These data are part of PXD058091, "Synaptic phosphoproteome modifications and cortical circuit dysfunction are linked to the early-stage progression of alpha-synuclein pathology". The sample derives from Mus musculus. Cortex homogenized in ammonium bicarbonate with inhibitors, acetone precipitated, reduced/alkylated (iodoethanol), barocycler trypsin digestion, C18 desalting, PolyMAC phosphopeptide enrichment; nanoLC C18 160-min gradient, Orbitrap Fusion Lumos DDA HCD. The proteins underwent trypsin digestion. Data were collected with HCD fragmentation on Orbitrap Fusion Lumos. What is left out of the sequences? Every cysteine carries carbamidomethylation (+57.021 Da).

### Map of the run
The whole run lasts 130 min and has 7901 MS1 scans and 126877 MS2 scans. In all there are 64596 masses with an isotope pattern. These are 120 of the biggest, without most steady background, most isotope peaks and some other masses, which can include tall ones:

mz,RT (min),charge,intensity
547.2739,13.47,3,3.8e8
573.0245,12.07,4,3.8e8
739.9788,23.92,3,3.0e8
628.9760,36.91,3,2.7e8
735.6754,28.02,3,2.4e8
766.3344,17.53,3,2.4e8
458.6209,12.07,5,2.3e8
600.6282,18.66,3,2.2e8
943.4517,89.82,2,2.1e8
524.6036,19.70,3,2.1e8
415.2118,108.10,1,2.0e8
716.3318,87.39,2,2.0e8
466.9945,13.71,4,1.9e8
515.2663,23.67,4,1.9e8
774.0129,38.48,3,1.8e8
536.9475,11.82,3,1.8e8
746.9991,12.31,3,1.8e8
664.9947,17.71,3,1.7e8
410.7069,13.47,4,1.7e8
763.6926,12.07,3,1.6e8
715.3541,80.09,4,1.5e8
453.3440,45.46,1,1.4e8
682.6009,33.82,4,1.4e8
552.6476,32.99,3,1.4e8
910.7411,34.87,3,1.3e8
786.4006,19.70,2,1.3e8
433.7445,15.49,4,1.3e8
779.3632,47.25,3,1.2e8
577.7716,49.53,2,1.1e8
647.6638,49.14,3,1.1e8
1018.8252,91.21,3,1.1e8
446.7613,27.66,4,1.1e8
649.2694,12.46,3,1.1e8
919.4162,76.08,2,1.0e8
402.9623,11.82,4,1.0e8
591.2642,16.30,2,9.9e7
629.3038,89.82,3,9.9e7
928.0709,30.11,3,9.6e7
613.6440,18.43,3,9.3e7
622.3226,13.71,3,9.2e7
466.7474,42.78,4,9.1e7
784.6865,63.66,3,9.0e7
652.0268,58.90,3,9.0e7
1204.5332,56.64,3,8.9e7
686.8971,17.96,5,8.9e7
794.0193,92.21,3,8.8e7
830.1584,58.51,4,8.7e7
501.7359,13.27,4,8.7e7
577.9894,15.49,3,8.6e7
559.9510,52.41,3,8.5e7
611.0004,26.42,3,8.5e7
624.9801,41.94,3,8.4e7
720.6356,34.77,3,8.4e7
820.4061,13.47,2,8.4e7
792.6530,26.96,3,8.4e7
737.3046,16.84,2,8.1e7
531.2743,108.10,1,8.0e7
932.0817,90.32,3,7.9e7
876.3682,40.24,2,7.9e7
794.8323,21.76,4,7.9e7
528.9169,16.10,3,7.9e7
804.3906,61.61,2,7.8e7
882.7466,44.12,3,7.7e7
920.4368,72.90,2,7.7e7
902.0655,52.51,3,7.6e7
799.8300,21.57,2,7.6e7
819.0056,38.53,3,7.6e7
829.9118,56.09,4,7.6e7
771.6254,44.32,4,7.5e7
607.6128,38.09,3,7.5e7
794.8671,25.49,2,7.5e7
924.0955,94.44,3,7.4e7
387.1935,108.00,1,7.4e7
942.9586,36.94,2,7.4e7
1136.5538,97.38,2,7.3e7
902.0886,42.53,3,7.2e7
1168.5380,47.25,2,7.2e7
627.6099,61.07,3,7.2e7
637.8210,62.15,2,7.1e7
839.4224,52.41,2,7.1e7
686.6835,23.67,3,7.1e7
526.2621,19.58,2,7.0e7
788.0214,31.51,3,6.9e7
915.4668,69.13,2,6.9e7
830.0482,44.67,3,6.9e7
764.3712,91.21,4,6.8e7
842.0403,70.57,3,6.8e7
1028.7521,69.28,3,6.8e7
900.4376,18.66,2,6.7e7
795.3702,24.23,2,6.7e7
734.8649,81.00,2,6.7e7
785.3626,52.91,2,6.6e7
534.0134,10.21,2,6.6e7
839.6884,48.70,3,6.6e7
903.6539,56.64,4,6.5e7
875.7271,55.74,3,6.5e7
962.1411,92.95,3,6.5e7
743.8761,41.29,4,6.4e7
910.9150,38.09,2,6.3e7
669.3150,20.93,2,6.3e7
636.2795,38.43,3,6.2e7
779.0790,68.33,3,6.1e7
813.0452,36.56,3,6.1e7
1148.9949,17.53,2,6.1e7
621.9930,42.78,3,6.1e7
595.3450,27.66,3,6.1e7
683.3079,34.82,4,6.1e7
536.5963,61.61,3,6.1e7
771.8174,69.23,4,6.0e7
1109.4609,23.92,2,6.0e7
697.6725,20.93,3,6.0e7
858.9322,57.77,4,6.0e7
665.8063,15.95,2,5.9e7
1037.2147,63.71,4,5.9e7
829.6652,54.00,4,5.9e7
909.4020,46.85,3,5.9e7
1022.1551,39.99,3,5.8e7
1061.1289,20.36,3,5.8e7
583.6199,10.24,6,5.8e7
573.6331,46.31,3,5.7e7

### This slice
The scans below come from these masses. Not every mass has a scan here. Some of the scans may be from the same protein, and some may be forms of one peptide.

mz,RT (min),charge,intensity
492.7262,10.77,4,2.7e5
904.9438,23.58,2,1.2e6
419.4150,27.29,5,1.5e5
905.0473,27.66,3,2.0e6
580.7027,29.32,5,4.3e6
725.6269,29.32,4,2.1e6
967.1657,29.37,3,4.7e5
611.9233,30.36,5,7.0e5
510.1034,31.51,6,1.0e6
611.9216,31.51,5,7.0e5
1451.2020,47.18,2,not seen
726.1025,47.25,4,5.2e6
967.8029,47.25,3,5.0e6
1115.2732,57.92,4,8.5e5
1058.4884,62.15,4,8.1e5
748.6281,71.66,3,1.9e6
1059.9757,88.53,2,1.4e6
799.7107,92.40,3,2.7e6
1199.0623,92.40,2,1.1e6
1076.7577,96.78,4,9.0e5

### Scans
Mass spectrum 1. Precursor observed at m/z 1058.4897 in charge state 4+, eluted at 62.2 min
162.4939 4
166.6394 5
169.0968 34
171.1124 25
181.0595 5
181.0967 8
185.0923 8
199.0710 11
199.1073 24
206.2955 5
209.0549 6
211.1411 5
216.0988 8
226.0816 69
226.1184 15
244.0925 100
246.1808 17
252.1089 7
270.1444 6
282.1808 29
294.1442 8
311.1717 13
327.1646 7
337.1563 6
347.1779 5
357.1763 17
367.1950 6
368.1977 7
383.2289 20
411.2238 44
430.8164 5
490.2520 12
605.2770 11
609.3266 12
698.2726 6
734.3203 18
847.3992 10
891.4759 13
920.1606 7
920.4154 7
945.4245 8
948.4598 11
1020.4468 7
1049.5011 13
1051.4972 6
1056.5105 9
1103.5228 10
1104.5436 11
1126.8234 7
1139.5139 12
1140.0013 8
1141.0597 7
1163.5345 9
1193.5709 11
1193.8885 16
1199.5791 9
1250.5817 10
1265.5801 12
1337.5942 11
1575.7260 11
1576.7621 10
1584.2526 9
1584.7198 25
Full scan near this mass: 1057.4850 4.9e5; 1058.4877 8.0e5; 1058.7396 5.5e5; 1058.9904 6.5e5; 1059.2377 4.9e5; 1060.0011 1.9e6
What each peak is: y2 (246.1808), y4 (490.2520), y5 (605.2770), y6 (734.3203), y7 (847.3992), y8 (948.4598), y9 (1049.5011), y10 (1163.5345), y11 (1250.5817), y12 (1337.5942), b2 (244.0925), b3 (357.1763), y21-17^2+ (1139.5139), y29-18^2+ (1584.2526), y29-17^2+ (1584.7198), b2-18 (226.0816), a2 (216.0988), int(PA) (169.0968), int(PQ) (226.1184), int(HN) (252.1089), int(PAL) (282.1808), int(PQT) (327.1646), int(PALE) (411.2238)
Interpretation: ENIPT[+79.9663]PALEPQTTVIHNPDGNKESTESSNTTIEDEDVK selected as M+1 (confidence 0.40) / ENIPTPALEPQTTVIHNPDGNKES[+79.9663]TESSNTTIEDEDVK selected as M+1 (confidence 0.15) / ENIPTPALEPQTT[+79.9663]VIHNPDGNKESTESSNTTIEDEDVK selected as M+1 (confidence 0.10) / ENIPTPALEPQT[+79.9663]TVIHNPDGNKESTESSNTTIEDEDVK selected as M+1 (confidence 0.10)
Same sequence; the site is what is uncertain.
Source protein: Isoform 4 of Calcium/calmodulin-dependent protein kinase type II subunit delta (Camk2d, Q6PHZ2-5), if the peptide is right

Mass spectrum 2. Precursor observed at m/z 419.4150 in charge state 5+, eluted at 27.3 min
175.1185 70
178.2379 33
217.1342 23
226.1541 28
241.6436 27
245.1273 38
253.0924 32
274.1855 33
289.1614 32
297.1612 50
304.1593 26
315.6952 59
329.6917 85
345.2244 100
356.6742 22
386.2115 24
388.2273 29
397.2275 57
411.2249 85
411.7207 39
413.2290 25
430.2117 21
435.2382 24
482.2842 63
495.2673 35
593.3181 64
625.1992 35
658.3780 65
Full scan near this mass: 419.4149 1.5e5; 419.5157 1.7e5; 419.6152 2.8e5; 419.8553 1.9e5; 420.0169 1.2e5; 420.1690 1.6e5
What each peak is: y1 (175.1185), y2 (274.1855), y3 (345.2244), y4 (482.2842), y4^2+ (241.6436), b6 (658.3780), b6^2+ (329.6917), b7^2+ (411.2249), b9^2+ (495.2673)
Interpretation: PIRPGHYPASS[+79.9663]PTAVHAVR (confidence 0.40) / PIRPGHYPASSPT[+79.9663]AVHAVR (confidence 0.35) / PIRPGHYPAS[+79.9663]SPTAVHAVR (confidence 0.15)
Same sequence; the site is what is uncertain.
Source protein: Kinesin heavy chain isoform 5C (Kif5c, P28738)

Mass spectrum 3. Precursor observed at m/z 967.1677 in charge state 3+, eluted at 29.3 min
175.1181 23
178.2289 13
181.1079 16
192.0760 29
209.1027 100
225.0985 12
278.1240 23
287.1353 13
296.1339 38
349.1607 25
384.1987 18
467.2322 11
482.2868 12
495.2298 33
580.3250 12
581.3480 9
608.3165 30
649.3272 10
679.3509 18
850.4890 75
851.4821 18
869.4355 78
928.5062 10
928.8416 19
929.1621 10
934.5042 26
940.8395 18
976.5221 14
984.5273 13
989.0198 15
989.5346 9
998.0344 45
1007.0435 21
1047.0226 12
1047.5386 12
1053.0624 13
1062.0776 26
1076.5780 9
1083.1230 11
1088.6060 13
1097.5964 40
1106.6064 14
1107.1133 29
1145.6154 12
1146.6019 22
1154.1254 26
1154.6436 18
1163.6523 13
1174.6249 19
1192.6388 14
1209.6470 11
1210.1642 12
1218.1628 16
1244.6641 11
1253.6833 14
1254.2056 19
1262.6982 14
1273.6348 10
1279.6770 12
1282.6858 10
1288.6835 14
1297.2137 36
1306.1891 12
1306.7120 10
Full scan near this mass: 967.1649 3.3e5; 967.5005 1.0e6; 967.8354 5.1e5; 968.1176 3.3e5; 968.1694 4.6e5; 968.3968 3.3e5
What each peak is: y1 (175.1181), y4 (482.2868), y5 (581.3480), y8 (850.4890), y19^2+ (1047.0226), y21^2+ (1146.6019), b2 (209.1027), b3 (296.1339), b5 (495.2298), b6 (608.3165), b7 (679.3509), y12-98 (1174.6249), y19-98^2+ (998.0344), y20-98^2+ (1062.0776), y21-98^2+ (1097.5964), y22-98^2+ (1154.1254), y23-98^2+ (1218.1628), y24-98^2+ (1253.6833), y25-98^2+ (1297.2137), b3-18 (278.1240), b4-18 (349.1607), b19-98^2+ (976.5221), a2 (181.1079), a5 (467.2322), parent-98^3+ (934.5042), int(HS) (225.0985), int(SAQ) (287.1353)
Interpretation: AHSAQIAKPIRPGHYPASS[+79.9663]PTAVHAVR (confidence 0.85) / AHSAQIAKPIRPGHYPAS[+79.9663]SPTAVHAVR (confidence 0.05)
Same sequence; the site is what is uncertain.
Source protein: Kinesin heavy chain isoform 5C (Kif5c, P28738)

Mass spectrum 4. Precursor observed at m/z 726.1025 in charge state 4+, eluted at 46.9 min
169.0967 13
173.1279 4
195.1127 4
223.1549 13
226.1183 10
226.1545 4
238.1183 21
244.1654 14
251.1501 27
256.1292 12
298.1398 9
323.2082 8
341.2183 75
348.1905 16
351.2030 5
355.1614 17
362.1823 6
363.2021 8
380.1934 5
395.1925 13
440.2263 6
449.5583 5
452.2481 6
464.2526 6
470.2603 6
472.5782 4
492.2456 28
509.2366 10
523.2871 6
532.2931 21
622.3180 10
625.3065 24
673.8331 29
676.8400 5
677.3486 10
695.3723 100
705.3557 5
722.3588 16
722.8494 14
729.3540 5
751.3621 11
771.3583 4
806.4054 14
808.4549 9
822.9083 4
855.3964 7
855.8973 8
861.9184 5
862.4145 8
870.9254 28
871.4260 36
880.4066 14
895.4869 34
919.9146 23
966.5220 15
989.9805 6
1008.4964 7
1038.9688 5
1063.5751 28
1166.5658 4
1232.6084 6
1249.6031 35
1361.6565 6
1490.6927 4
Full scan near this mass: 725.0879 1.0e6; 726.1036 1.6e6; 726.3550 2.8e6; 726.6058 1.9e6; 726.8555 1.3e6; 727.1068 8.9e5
What each peak is: y2 (244.1654), y3 (341.2183), y4 (470.2603), y6 (695.3723), y6^2+ (348.1905), y7 (808.4549), y8 (895.4869), y9 (966.5220), y10 (1063.5751), y10^2+ (532.2931), b2 (251.1501), b3 (380.1934), b4 (509.2366), b5 (622.3180), b6 (751.3621), b7 (880.4066), b8 (1008.4964), b10 (1166.5658), b15^2+ (855.3964), b16^2+ (919.9146), y2-18 (226.1545), y3-18 (323.2082), y4-18 (452.2481), y10-18^2+ (523.2871), b3-18 (362.1823), b11-98 (1249.6031), b11-98^2+ (625.3065), b12-98^2+ (673.8331), b13-98^2+ (722.3588), b15-98^2+ (806.4054), b16-98^2+ (870.9254), b19-17^2+ (1038.9688), a2 (223.1549), int(PA) (169.0967), int(PP) (195.1127), int(PQ) (226.1183), int(PAS-18) (238.1183), int(PAS) (256.1292), int(PAE) (298.1398), int(PQE) (355.1614), int(PPPA) (363.2021), int(PPAE) (395.1925), int(PPPAE) (492.2456), b15^2+ M+1 (855.8973), b16-98^2+ M+1 (871.4260)
Interpretation: HLEELEEKSAT[+79.9663]PPPAEPASLPQEPPK (confidence 0.90) / HLEELEEKS[+79.9663]ATPPPAEPASLPQEPPK (confidence 0.05)
Same sequence; the site is what is uncertain.
Source protein: Ras GTPase-activating protein-binding protein 2 (G3bp2, Q3U931)

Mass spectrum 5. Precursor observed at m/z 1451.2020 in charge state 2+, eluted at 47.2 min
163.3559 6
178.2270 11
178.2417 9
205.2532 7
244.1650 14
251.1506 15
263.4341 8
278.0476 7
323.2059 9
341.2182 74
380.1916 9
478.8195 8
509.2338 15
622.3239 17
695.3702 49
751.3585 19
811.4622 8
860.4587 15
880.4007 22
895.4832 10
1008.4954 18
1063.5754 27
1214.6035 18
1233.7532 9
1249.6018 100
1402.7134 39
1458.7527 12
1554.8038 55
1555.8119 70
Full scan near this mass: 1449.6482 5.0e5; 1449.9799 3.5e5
Same neutral mass as scan 4, at another charge and at about the same time. Shared peaks include that scan's b6, b7, b8, y2, y3, y6, y8 and y10.
What each peak is: y2 (244.1650), y3 (341.2182), y6 (695.3702), y8 (895.4832), y10 (1063.5754), y15 (1554.8038), b2 (251.1506), b3 (380.1916), b4 (509.2338), b5 (622.3239), b6 (751.3585), b7 (880.4007), b8 (1008.4954), y3-18 (323.2059), b11-98 (1249.6018), y15 M+1 (1555.8119)
Interpretation: HLEELEEKSAT[+79.9663]PPPAEPASLPQEPPK (confidence 0.80) / HLEELEEKS[+79.9663]ATPPPAEPASLPQEPPK (confidence 0.20)
Same sequence; the site is what is uncertain.
Source protein: Ras GTPase-activating protein-binding protein 2 (G3bp2, Q3U931)

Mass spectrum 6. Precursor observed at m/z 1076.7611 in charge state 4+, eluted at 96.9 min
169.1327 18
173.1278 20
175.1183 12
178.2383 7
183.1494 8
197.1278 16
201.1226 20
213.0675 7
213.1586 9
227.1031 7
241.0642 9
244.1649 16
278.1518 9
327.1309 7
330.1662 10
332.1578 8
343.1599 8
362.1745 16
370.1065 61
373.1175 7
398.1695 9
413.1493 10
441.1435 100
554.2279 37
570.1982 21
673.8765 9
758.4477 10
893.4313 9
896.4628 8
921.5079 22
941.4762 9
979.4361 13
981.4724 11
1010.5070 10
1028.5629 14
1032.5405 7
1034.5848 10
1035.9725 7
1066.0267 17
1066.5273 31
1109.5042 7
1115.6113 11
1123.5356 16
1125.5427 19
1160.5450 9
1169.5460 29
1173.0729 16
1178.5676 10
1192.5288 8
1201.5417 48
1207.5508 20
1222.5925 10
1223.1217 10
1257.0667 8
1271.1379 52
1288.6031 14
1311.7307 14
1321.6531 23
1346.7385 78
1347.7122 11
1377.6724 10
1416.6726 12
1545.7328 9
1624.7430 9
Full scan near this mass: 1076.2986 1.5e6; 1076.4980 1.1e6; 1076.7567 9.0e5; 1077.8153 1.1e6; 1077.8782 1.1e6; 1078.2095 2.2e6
What each peak is: y1 (175.1183), y8 (1010.5070), y9 (1125.5427), y10 (1288.6031), y11 (1416.6726), y12 (1545.7328), y18^2+ (1066.0267), y19^2+ (1123.5356), y20^2+ (1173.0729), y21^2+ (1222.5925), y22^2+ (1271.1379), y23^2+ (1321.6531), b2 (201.1226), b3 (330.1662), y14-17^2+ (893.4313), b10-98 (1109.5042), a2 (173.1278), int(IDN) (343.1599), int(PCD) (373.1175), y18^2+ M+1 (1066.5273)
Interpretation: SLEPCDNT[+79.9663]PIIDNITPVVDGISAEKEKYDEEITSLYR (confidence 0.90)
Source protein: Kinesin heavy chain isoform 5C (Kif5c, P28738)

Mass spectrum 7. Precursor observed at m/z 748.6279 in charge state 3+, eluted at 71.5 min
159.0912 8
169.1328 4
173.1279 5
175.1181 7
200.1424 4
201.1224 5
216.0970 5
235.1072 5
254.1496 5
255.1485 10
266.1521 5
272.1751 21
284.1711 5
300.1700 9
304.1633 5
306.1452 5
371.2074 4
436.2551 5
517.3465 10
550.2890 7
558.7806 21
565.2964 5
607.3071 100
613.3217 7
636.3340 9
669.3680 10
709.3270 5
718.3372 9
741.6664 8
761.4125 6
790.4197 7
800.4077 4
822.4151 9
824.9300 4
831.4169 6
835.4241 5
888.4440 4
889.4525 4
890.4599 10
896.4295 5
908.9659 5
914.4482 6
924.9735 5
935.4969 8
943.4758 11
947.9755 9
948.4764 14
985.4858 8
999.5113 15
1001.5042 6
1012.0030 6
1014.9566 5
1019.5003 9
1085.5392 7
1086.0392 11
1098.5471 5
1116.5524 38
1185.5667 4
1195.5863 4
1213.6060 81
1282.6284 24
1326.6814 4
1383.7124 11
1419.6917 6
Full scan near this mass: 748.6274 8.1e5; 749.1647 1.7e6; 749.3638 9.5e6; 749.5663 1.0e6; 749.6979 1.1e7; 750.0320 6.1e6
What each peak is: y2 (284.1711), y3 (371.2074), y8 (889.4525), y10 (1116.5524), y10^2+ (558.7806), y10-18 (1098.5471)
Interpretation: S[+79.9663]CTNES[+79.9663]AAFVQAMMKGSHK (confidence 0.30) / S[+79.9663]CT[+79.9663]NESAAFVQAMMKGSHK (confidence 0.20) / S[+79.9663]CTNESAAFVQAMMKGS[+79.9663]HK (confidence 0.10)
Same sequence; the site is what is uncertain.
Source protein: Carnitine O-palmitoyltransferase 1, muscle isoform (Cpt1b, Q924X2), if the peptide is right
Probably mixed in: LSSQYAAVFGAPGHALHPGEPALGEVEER, charge 4, m/z 748.13; its peaks: y1 (175.1181), b2 (201.1224), y2 (304.1633), y6 (718.3372), y7 (831.4169), y9 (999.5113), y11 (1185.5667), y12 (1282.6284), y13 (1419.6917)

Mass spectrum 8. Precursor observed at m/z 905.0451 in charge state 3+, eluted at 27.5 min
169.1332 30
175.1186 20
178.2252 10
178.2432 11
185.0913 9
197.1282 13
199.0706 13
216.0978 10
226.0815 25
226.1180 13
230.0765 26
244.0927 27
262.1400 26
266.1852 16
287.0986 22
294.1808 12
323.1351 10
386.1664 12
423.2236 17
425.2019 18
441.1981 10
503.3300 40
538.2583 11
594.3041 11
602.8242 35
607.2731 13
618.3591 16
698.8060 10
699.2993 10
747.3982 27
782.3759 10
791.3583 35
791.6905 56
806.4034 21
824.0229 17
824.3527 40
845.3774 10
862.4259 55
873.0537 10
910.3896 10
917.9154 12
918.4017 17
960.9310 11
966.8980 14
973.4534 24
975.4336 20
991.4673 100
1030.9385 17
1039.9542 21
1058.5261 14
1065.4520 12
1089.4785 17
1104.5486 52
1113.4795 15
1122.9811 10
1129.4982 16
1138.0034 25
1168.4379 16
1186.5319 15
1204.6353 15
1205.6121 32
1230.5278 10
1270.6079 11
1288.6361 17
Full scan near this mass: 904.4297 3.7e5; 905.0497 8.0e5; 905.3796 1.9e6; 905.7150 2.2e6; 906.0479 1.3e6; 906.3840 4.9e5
What each peak is: y2 (262.1400), y3 (425.2019), y7 (806.4034), y10 (1204.6353), y10^2+ (602.8242), y13^2+ (782.3759), y16^2+ (966.8980), y21^3+ (824.0229), b2 (244.0927), y9-18 (1058.5261), y10-17^2+ (594.3041), y16-98^2+ (917.9154), y17-98^2+ (975.4336), y18-98^2+ (1039.9542), y19-98^2+ (1089.4785), y20-98^2+ (1138.0034), y21-98^2+ (1186.5319), b2-18 (226.0815), b3-18 (323.1351), a2 (216.0978), int(PPV) (294.1808), int(PPVE) (423.2236), int(PVED) (441.1981), y21^3+ M+1 (824.3527)
Interpretation: ENPPVEDS[+79.9663]SDEDDKRNPGNLYDK (confidence 0.55) / ENPPVEDSS[+79.9663]DEDDKRNPGNLYDK (confidence 0.40)
Same sequence; the site is what is uncertain.
Source protein: Dolichyl-diphosphooligosaccharide--protein glycosyltransferase subunit STT3B (Stt3b, Q3TDQ1)

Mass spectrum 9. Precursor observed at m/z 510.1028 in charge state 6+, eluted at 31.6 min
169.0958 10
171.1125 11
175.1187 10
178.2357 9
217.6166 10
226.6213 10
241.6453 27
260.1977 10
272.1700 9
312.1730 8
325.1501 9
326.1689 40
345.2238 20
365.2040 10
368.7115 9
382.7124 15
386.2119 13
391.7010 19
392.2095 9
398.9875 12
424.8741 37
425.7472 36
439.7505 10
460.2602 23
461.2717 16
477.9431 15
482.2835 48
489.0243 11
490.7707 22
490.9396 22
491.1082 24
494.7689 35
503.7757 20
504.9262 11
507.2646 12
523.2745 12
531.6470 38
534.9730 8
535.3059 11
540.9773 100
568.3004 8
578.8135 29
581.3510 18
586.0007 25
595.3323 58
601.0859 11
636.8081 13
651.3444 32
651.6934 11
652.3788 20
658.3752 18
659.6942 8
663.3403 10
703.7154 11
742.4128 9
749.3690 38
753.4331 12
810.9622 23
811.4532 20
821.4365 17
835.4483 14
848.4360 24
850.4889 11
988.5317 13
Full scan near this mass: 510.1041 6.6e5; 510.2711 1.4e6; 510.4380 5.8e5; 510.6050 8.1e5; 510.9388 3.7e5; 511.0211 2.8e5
Against scan 3, the neutral mass is about 156.09 Da heavier. The peaks in common include that scan's y1, y4, y5 and y8. Shifted by that mass: that scan's b2 to 365.2040 (b3 here), b7 to 835.4483 (b8 here).
What each peak is: y1 (175.1187), y3 (345.2238), y4 (482.2835), y4^2+ (241.6453), y5 (581.3510), y7 (753.4331), y8 (850.4889), y8^2+ (425.7472), y12^2+ (636.8081), y12^3+ (424.8741), b3 (365.2040), b4^2+ (226.6213), b5 (523.2745), b6^2+ (326.1689), b7^2+ (382.7124), b8 (835.4483), b15^2+ (810.9622), b15^3+ (540.9773), b16^3+ (595.3323), y7-17^2+ (368.7115), y9-98^2+ (460.2602), y10-98^2+ (503.7757), b4-18^2+ (217.6166), parent-17^6+ (507.2646), int(PA) (169.0958), int(AV) (171.1125), int(PIRPGH) (658.3752)
Interpretation: RAHSAQIAKPIRPGHYPASS[+79.9663]PTAVHAVR (confidence 0.95)
Source protein: Kinesin heavy chain isoform 5C (Kif5c, P28738)

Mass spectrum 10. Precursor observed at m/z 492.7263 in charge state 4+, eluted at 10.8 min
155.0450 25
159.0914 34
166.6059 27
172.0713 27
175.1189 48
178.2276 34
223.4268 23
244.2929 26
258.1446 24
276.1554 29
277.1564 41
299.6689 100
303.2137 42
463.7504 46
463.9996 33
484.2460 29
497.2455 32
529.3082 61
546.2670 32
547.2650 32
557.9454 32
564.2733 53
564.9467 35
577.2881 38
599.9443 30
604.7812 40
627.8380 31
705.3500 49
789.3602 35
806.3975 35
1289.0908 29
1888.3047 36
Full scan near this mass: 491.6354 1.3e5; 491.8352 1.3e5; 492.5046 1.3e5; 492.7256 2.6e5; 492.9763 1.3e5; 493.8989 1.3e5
What each peak is: no ion series assigned
Interpretation: unknown

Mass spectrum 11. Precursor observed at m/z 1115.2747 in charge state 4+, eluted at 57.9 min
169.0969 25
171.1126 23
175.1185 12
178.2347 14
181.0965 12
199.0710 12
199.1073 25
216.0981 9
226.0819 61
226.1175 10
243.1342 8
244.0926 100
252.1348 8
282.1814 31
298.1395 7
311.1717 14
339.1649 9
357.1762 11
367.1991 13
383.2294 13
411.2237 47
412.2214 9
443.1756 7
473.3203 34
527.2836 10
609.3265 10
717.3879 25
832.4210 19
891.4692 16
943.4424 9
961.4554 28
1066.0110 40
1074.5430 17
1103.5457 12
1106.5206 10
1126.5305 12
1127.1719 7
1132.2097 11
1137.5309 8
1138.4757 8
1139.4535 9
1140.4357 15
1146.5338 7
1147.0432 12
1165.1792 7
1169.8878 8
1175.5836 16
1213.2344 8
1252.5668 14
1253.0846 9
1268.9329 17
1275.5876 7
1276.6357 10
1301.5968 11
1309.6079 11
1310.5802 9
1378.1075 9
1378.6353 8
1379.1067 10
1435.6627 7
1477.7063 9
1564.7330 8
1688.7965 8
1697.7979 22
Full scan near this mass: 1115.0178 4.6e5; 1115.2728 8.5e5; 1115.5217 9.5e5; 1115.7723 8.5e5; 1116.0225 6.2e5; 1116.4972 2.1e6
What each peak is: y1 (175.1185), y4 (473.3203), y6 (717.3879), y7 (832.4210), y8 (961.4554), y9 (1074.5430), y10 (1175.5836), y11 (1276.6357), y13 (1477.7063), y14 (1564.7330), y35^3+ (1301.5968), b2 (244.0926), b3 (357.1762), y8-18 (943.4424), y21-98^2+ (1146.5338), y23-98^2+ (1252.5668), y24-98^2+ (1309.6079), y25-98^2+ (1378.1075), y31-98^2+ (1697.7979), b2-18 (226.0819), b3-18 (339.1649), a2 (216.0981), int(PA) (169.0969), int(PT-28) (171.1126), int(PT-18) (181.0965), int(PT) (199.1073), int(PQ) (226.1175), int(LE) (243.1342), int(PAL) (282.1814), int(PTPA) (367.1991), int(TPAL) (383.2294), int(PALE) (411.2237), int(PQTTV) (527.2836), int(PTPALE) (609.3265), y21-98^2+ M+1 (1147.0432)
Interpretation: ENIPTPALEPQTTVIHNPDGNKES[+79.9663]TESSNTTIEDEDVKAR selected as M+1 (confidence 0.50) / ENIPTPALEPQTTVIHNPDGNKEST[+79.9663]ESSNTTIEDEDVKAR selected as M+1 (confidence 0.25) / ENIPTPALEPQTTVIHNPDGNKESTES[+79.9663]SNTTIEDEDVKAR selected as M+1 (confidence 0.10)
Same sequence; the site is what is uncertain.
Source protein: Isoform 4 of Calcium/calmodulin-dependent protein kinase type II subunit delta (Camk2d, Q6PHZ2-5)

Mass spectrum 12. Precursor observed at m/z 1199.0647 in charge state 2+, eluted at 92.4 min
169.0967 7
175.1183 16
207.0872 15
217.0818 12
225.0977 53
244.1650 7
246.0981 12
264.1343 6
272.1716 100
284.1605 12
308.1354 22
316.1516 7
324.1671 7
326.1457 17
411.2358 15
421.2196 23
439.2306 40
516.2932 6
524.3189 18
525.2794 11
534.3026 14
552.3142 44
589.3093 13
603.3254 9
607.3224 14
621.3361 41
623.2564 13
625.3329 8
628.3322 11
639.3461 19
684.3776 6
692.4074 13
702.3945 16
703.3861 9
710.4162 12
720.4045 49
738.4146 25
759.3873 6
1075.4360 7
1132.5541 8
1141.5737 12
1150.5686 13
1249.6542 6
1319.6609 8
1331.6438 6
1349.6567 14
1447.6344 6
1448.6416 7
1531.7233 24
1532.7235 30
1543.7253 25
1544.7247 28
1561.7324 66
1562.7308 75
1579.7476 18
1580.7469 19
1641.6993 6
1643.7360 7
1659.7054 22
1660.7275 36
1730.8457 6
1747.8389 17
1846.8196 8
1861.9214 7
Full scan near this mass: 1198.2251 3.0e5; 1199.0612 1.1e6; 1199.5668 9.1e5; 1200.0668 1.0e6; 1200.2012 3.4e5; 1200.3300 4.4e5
What each peak is: y1 (175.1183), y2 (272.1716), y5 (623.2564), y9 (1075.4360), y13 (1447.6344), y15 (1659.7054), b2 (225.0977), b3 (326.1457), b4 (439.2306), b5 (552.3142), b6 (639.3461), b7 (738.4146), y5-98 (525.2794), y13-98 (1349.6567), y15-98 (1561.7324), y15-18 (1641.6993), y17-98 (1747.8389), b2-18 (207.0872), b3-18 (308.1354), b4-18 (421.2196), b5-18 (534.3026), b6-18 (621.3361), b7-18 (720.4045), a4 (411.2358), a5 (524.3189), a7 (710.4162), int(SVP) (284.1605), y13 M+1 (1448.6416), y15-98 M+1 (1562.7308)
Interpretation: HSTLLSVPDSTLASMFSPSS[+79.9663]PR (confidence 0.95)
Source protein: BTB/POZ domain-containing protein KCTD8 (Kctd8, Q50H33)

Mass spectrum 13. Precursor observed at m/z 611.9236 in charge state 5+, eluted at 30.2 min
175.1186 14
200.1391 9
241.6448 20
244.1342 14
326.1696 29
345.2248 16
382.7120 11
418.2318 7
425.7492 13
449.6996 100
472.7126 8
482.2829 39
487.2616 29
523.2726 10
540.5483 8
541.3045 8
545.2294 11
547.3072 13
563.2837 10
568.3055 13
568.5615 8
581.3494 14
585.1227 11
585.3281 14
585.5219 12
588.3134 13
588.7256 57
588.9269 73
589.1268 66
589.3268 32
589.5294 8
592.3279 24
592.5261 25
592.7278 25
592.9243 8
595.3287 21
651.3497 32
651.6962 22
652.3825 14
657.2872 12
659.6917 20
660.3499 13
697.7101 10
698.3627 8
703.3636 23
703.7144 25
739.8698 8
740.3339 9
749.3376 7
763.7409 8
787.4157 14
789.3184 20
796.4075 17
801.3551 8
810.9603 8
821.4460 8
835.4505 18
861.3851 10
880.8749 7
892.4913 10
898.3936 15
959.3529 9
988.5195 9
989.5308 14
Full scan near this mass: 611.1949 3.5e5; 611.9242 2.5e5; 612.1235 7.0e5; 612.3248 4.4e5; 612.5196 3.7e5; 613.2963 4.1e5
What each peak is: y1 (175.1186), y3 (345.2248), y4 (482.2829), y4^2+ (241.6448), y5 (581.3494), y6 (652.3825), y8^2+ (425.7492), b5 (523.2726), b6^2+ (326.1696), b7^2+ (382.7120), b8 (835.4505), b8^2+ (418.2318), b15^2+ (810.9603), y12-17^2+ (588.3134), parent-98^5+ (592.3279), parent-98^5+ M+1 (592.5261), parent-98^5+ M+2 (592.7278), parent-98^5+ M+3 (592.9243)
Interpretation: RAHSAQIAKPIRPGHY[+79.9663]PASSPTAVHAVR (confidence 0.40) / RAHSAQIAKPIRPGHYPASS[+79.9663]PTAVHAVR (confidence 0.35) / RAHSAQIAKPIRPGHYPAS[+79.9663]SPTAVHAVR (confidence 0.10)
Same sequence; the site is what is uncertain.
Source protein: Kinesin heavy chain isoform 5C (Kif5c, P28738)

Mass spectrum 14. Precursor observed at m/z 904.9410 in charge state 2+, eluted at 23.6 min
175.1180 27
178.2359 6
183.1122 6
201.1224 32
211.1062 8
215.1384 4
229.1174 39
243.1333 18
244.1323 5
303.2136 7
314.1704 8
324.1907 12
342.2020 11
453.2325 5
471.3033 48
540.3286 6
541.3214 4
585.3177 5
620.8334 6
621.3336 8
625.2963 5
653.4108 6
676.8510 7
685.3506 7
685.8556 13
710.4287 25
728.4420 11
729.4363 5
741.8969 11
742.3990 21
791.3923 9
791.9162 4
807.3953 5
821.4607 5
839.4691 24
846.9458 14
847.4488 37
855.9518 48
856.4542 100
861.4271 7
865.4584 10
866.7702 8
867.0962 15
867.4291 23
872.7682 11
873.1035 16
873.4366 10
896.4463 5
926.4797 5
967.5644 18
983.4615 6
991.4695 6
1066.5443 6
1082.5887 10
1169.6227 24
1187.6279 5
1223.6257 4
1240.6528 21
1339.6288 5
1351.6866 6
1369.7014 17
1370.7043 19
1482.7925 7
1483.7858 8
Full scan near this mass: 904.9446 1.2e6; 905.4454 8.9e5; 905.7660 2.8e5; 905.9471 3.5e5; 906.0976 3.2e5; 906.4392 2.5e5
What each peak is: y1 (175.1180), y2 (303.2136), y4 (471.3033), b2 (229.1174), b3 (342.2020), y5-98 (540.3286), y6-98 (653.4108), y7-98 (710.4287), y8-98 (839.4691), y9-98 (967.5644), y10-98 (1082.5887), y11-98 (1169.6227), y11-98^2+ (585.3177), y11-18^2+ (625.2963), y12-98 (1240.6528), y12-98^2+ (620.8334), y13-98 (1369.7014), y13-98^2+ (685.3506), y14-98 (1482.7925), y14-98^2+ (741.8969), b2-18 (211.1062), b3-18 (324.1907), b4-18 (453.2325), b9-18 (983.4615), a2 (201.1224), parent-98^2+ (855.9518), int(IE-28) (215.1384), int(IE) (243.1333), int(IEA) (314.1704), y12-98^2+ M+1 (621.3336), y13-98 M+1 (1370.7043), y14-98 M+1 (1483.7858)
Interpretation: EVIEASDKEGLS[+79.9663]PAKR (confidence 0.99)
Source protein: Serine/threonine-protein kinase PRP4 homolog (Prp4k, Q61136)

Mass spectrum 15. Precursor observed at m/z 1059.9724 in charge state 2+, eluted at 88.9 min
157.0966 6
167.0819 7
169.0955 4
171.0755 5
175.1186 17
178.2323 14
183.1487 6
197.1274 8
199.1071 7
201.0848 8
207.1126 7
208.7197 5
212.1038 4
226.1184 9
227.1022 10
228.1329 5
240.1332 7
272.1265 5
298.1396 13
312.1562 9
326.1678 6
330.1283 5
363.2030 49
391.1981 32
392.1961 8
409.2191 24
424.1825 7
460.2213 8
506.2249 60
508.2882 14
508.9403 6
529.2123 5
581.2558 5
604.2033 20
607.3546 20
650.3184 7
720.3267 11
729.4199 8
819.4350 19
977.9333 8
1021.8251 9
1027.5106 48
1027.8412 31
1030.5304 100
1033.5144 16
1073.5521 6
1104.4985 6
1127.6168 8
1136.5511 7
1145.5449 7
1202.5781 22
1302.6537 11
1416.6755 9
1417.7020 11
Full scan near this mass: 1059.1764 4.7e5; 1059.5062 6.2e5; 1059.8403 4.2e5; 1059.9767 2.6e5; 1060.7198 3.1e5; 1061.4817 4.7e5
What each peak is: y1 (175.1186), y3 (409.2191), y4 (508.2882), y5 (607.3546), y7 (819.4350), y9 (1030.5304), y11 (1202.5781), y13 (1416.6755), b5 (604.2033), y3-17 (392.1961), b4-98 (391.1981), b5-98 (506.2249), int(VG) (157.0966), int(PN) (212.1038), int(PDV) (312.1562), int(DVD) (330.1283), int(DPNP) (424.1825)
Interpretation: [-17.0265]-QPS[+79.9663]LDVDVGDPNPDVVSFR (confidence 0.99)
Source protein: Dual specificity calcium/calmodulin-dependent 3',5'-cyclic nucleotide phosphodiesterase 1B (Pde1b, Q01065)

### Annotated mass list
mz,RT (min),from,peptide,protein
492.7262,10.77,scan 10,no label,-
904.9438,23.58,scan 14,EVIEASDKEGLS[+79.9663]PAKR,Prp4k
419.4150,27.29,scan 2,PIRPGHYPASS[+79.9663]PTAVHAVR (site uncertain),Kif5c
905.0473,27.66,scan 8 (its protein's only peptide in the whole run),ENPPVEDS[+79.9663]SDEDDKRNPGNLYDK (site uncertain),Stt3b (rests on one peptide)
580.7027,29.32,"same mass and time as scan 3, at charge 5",AHSAQIAKPIRPGHYPASS[+79.9663]PTAVHAVR (site uncertain),Kif5c
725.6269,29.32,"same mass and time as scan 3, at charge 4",AHSAQIAKPIRPGHYPASS[+79.9663]PTAVHAVR (site uncertain),Kif5c
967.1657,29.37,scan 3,AHSAQIAKPIRPGHYPASS[+79.9663]PTAVHAVR (site uncertain),Kif5c
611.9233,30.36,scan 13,RAHSAQIAKPIRPGHY[+79.9663]PASSPTAVHAVR (site uncertain),Kif5c
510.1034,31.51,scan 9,RAHSAQIAKPIRPGHYPASS[+79.9663]PTAVHAVR,Kif5c
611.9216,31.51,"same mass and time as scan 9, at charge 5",RAHSAQIAKPIRPGHYPASS[+79.9663]PTAVHAVR,Kif5c
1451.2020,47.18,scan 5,HLEELEEKSAT[+79.9663]PPPAEPASLPQEPPK (site uncertain),G3bp2
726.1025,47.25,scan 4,HLEELEEKSAT[+79.9663]PPPAEPASLPQEPPK (site uncertain),G3bp2
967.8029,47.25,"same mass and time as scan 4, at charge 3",HLEELEEKSAT[+79.9663]PPPAEPASLPQEPPK (site uncertain),G3bp2
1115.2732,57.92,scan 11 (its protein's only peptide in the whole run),ENIPTPALEPQTTVIHNPDGNKES[+79.9663]TESSNTTIEDEDVKAR selected as M+1 (site uncertain),Camk2d (rests on one peptide)
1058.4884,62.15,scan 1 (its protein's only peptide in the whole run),ENIPT[+79.9663]PALEPQTTVIHNPDGNKESTESSNTTIEDEDVK selected as M+1 (only a guess),"Camk2d, if the peptide is right (rests on one peptide)"
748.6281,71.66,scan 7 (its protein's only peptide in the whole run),S[+79.9663]CTNES[+79.9663]AAFVQAMMKGSHK (only a guess),"Cpt1b, if the peptide is right (rests on one peptide)"
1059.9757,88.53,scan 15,[-17.0265]-QPS[+79.9663]LDVDVGDPNPDVVSFR,Pde1b
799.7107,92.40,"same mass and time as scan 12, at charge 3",HSTLLSVPDSTLASMFSPSS[+79.9663]PR,Kctd8
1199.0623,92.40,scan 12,HSTLLSVPDSTLASMFSPSS[+79.9663]PR,Kctd8
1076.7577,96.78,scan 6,SLEPCDNT[+79.9663]PIIDNITPVVDGISAEKEKYDEEITSLYR,Kif5c

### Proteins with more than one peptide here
- Scans 2, 3, 6, 9 and 13: 4 peptides of Kinesin heavy chain isoform 5C (Kif5c, P28738). These scans cover residues 389-425 and 915-942 of its 956 residues.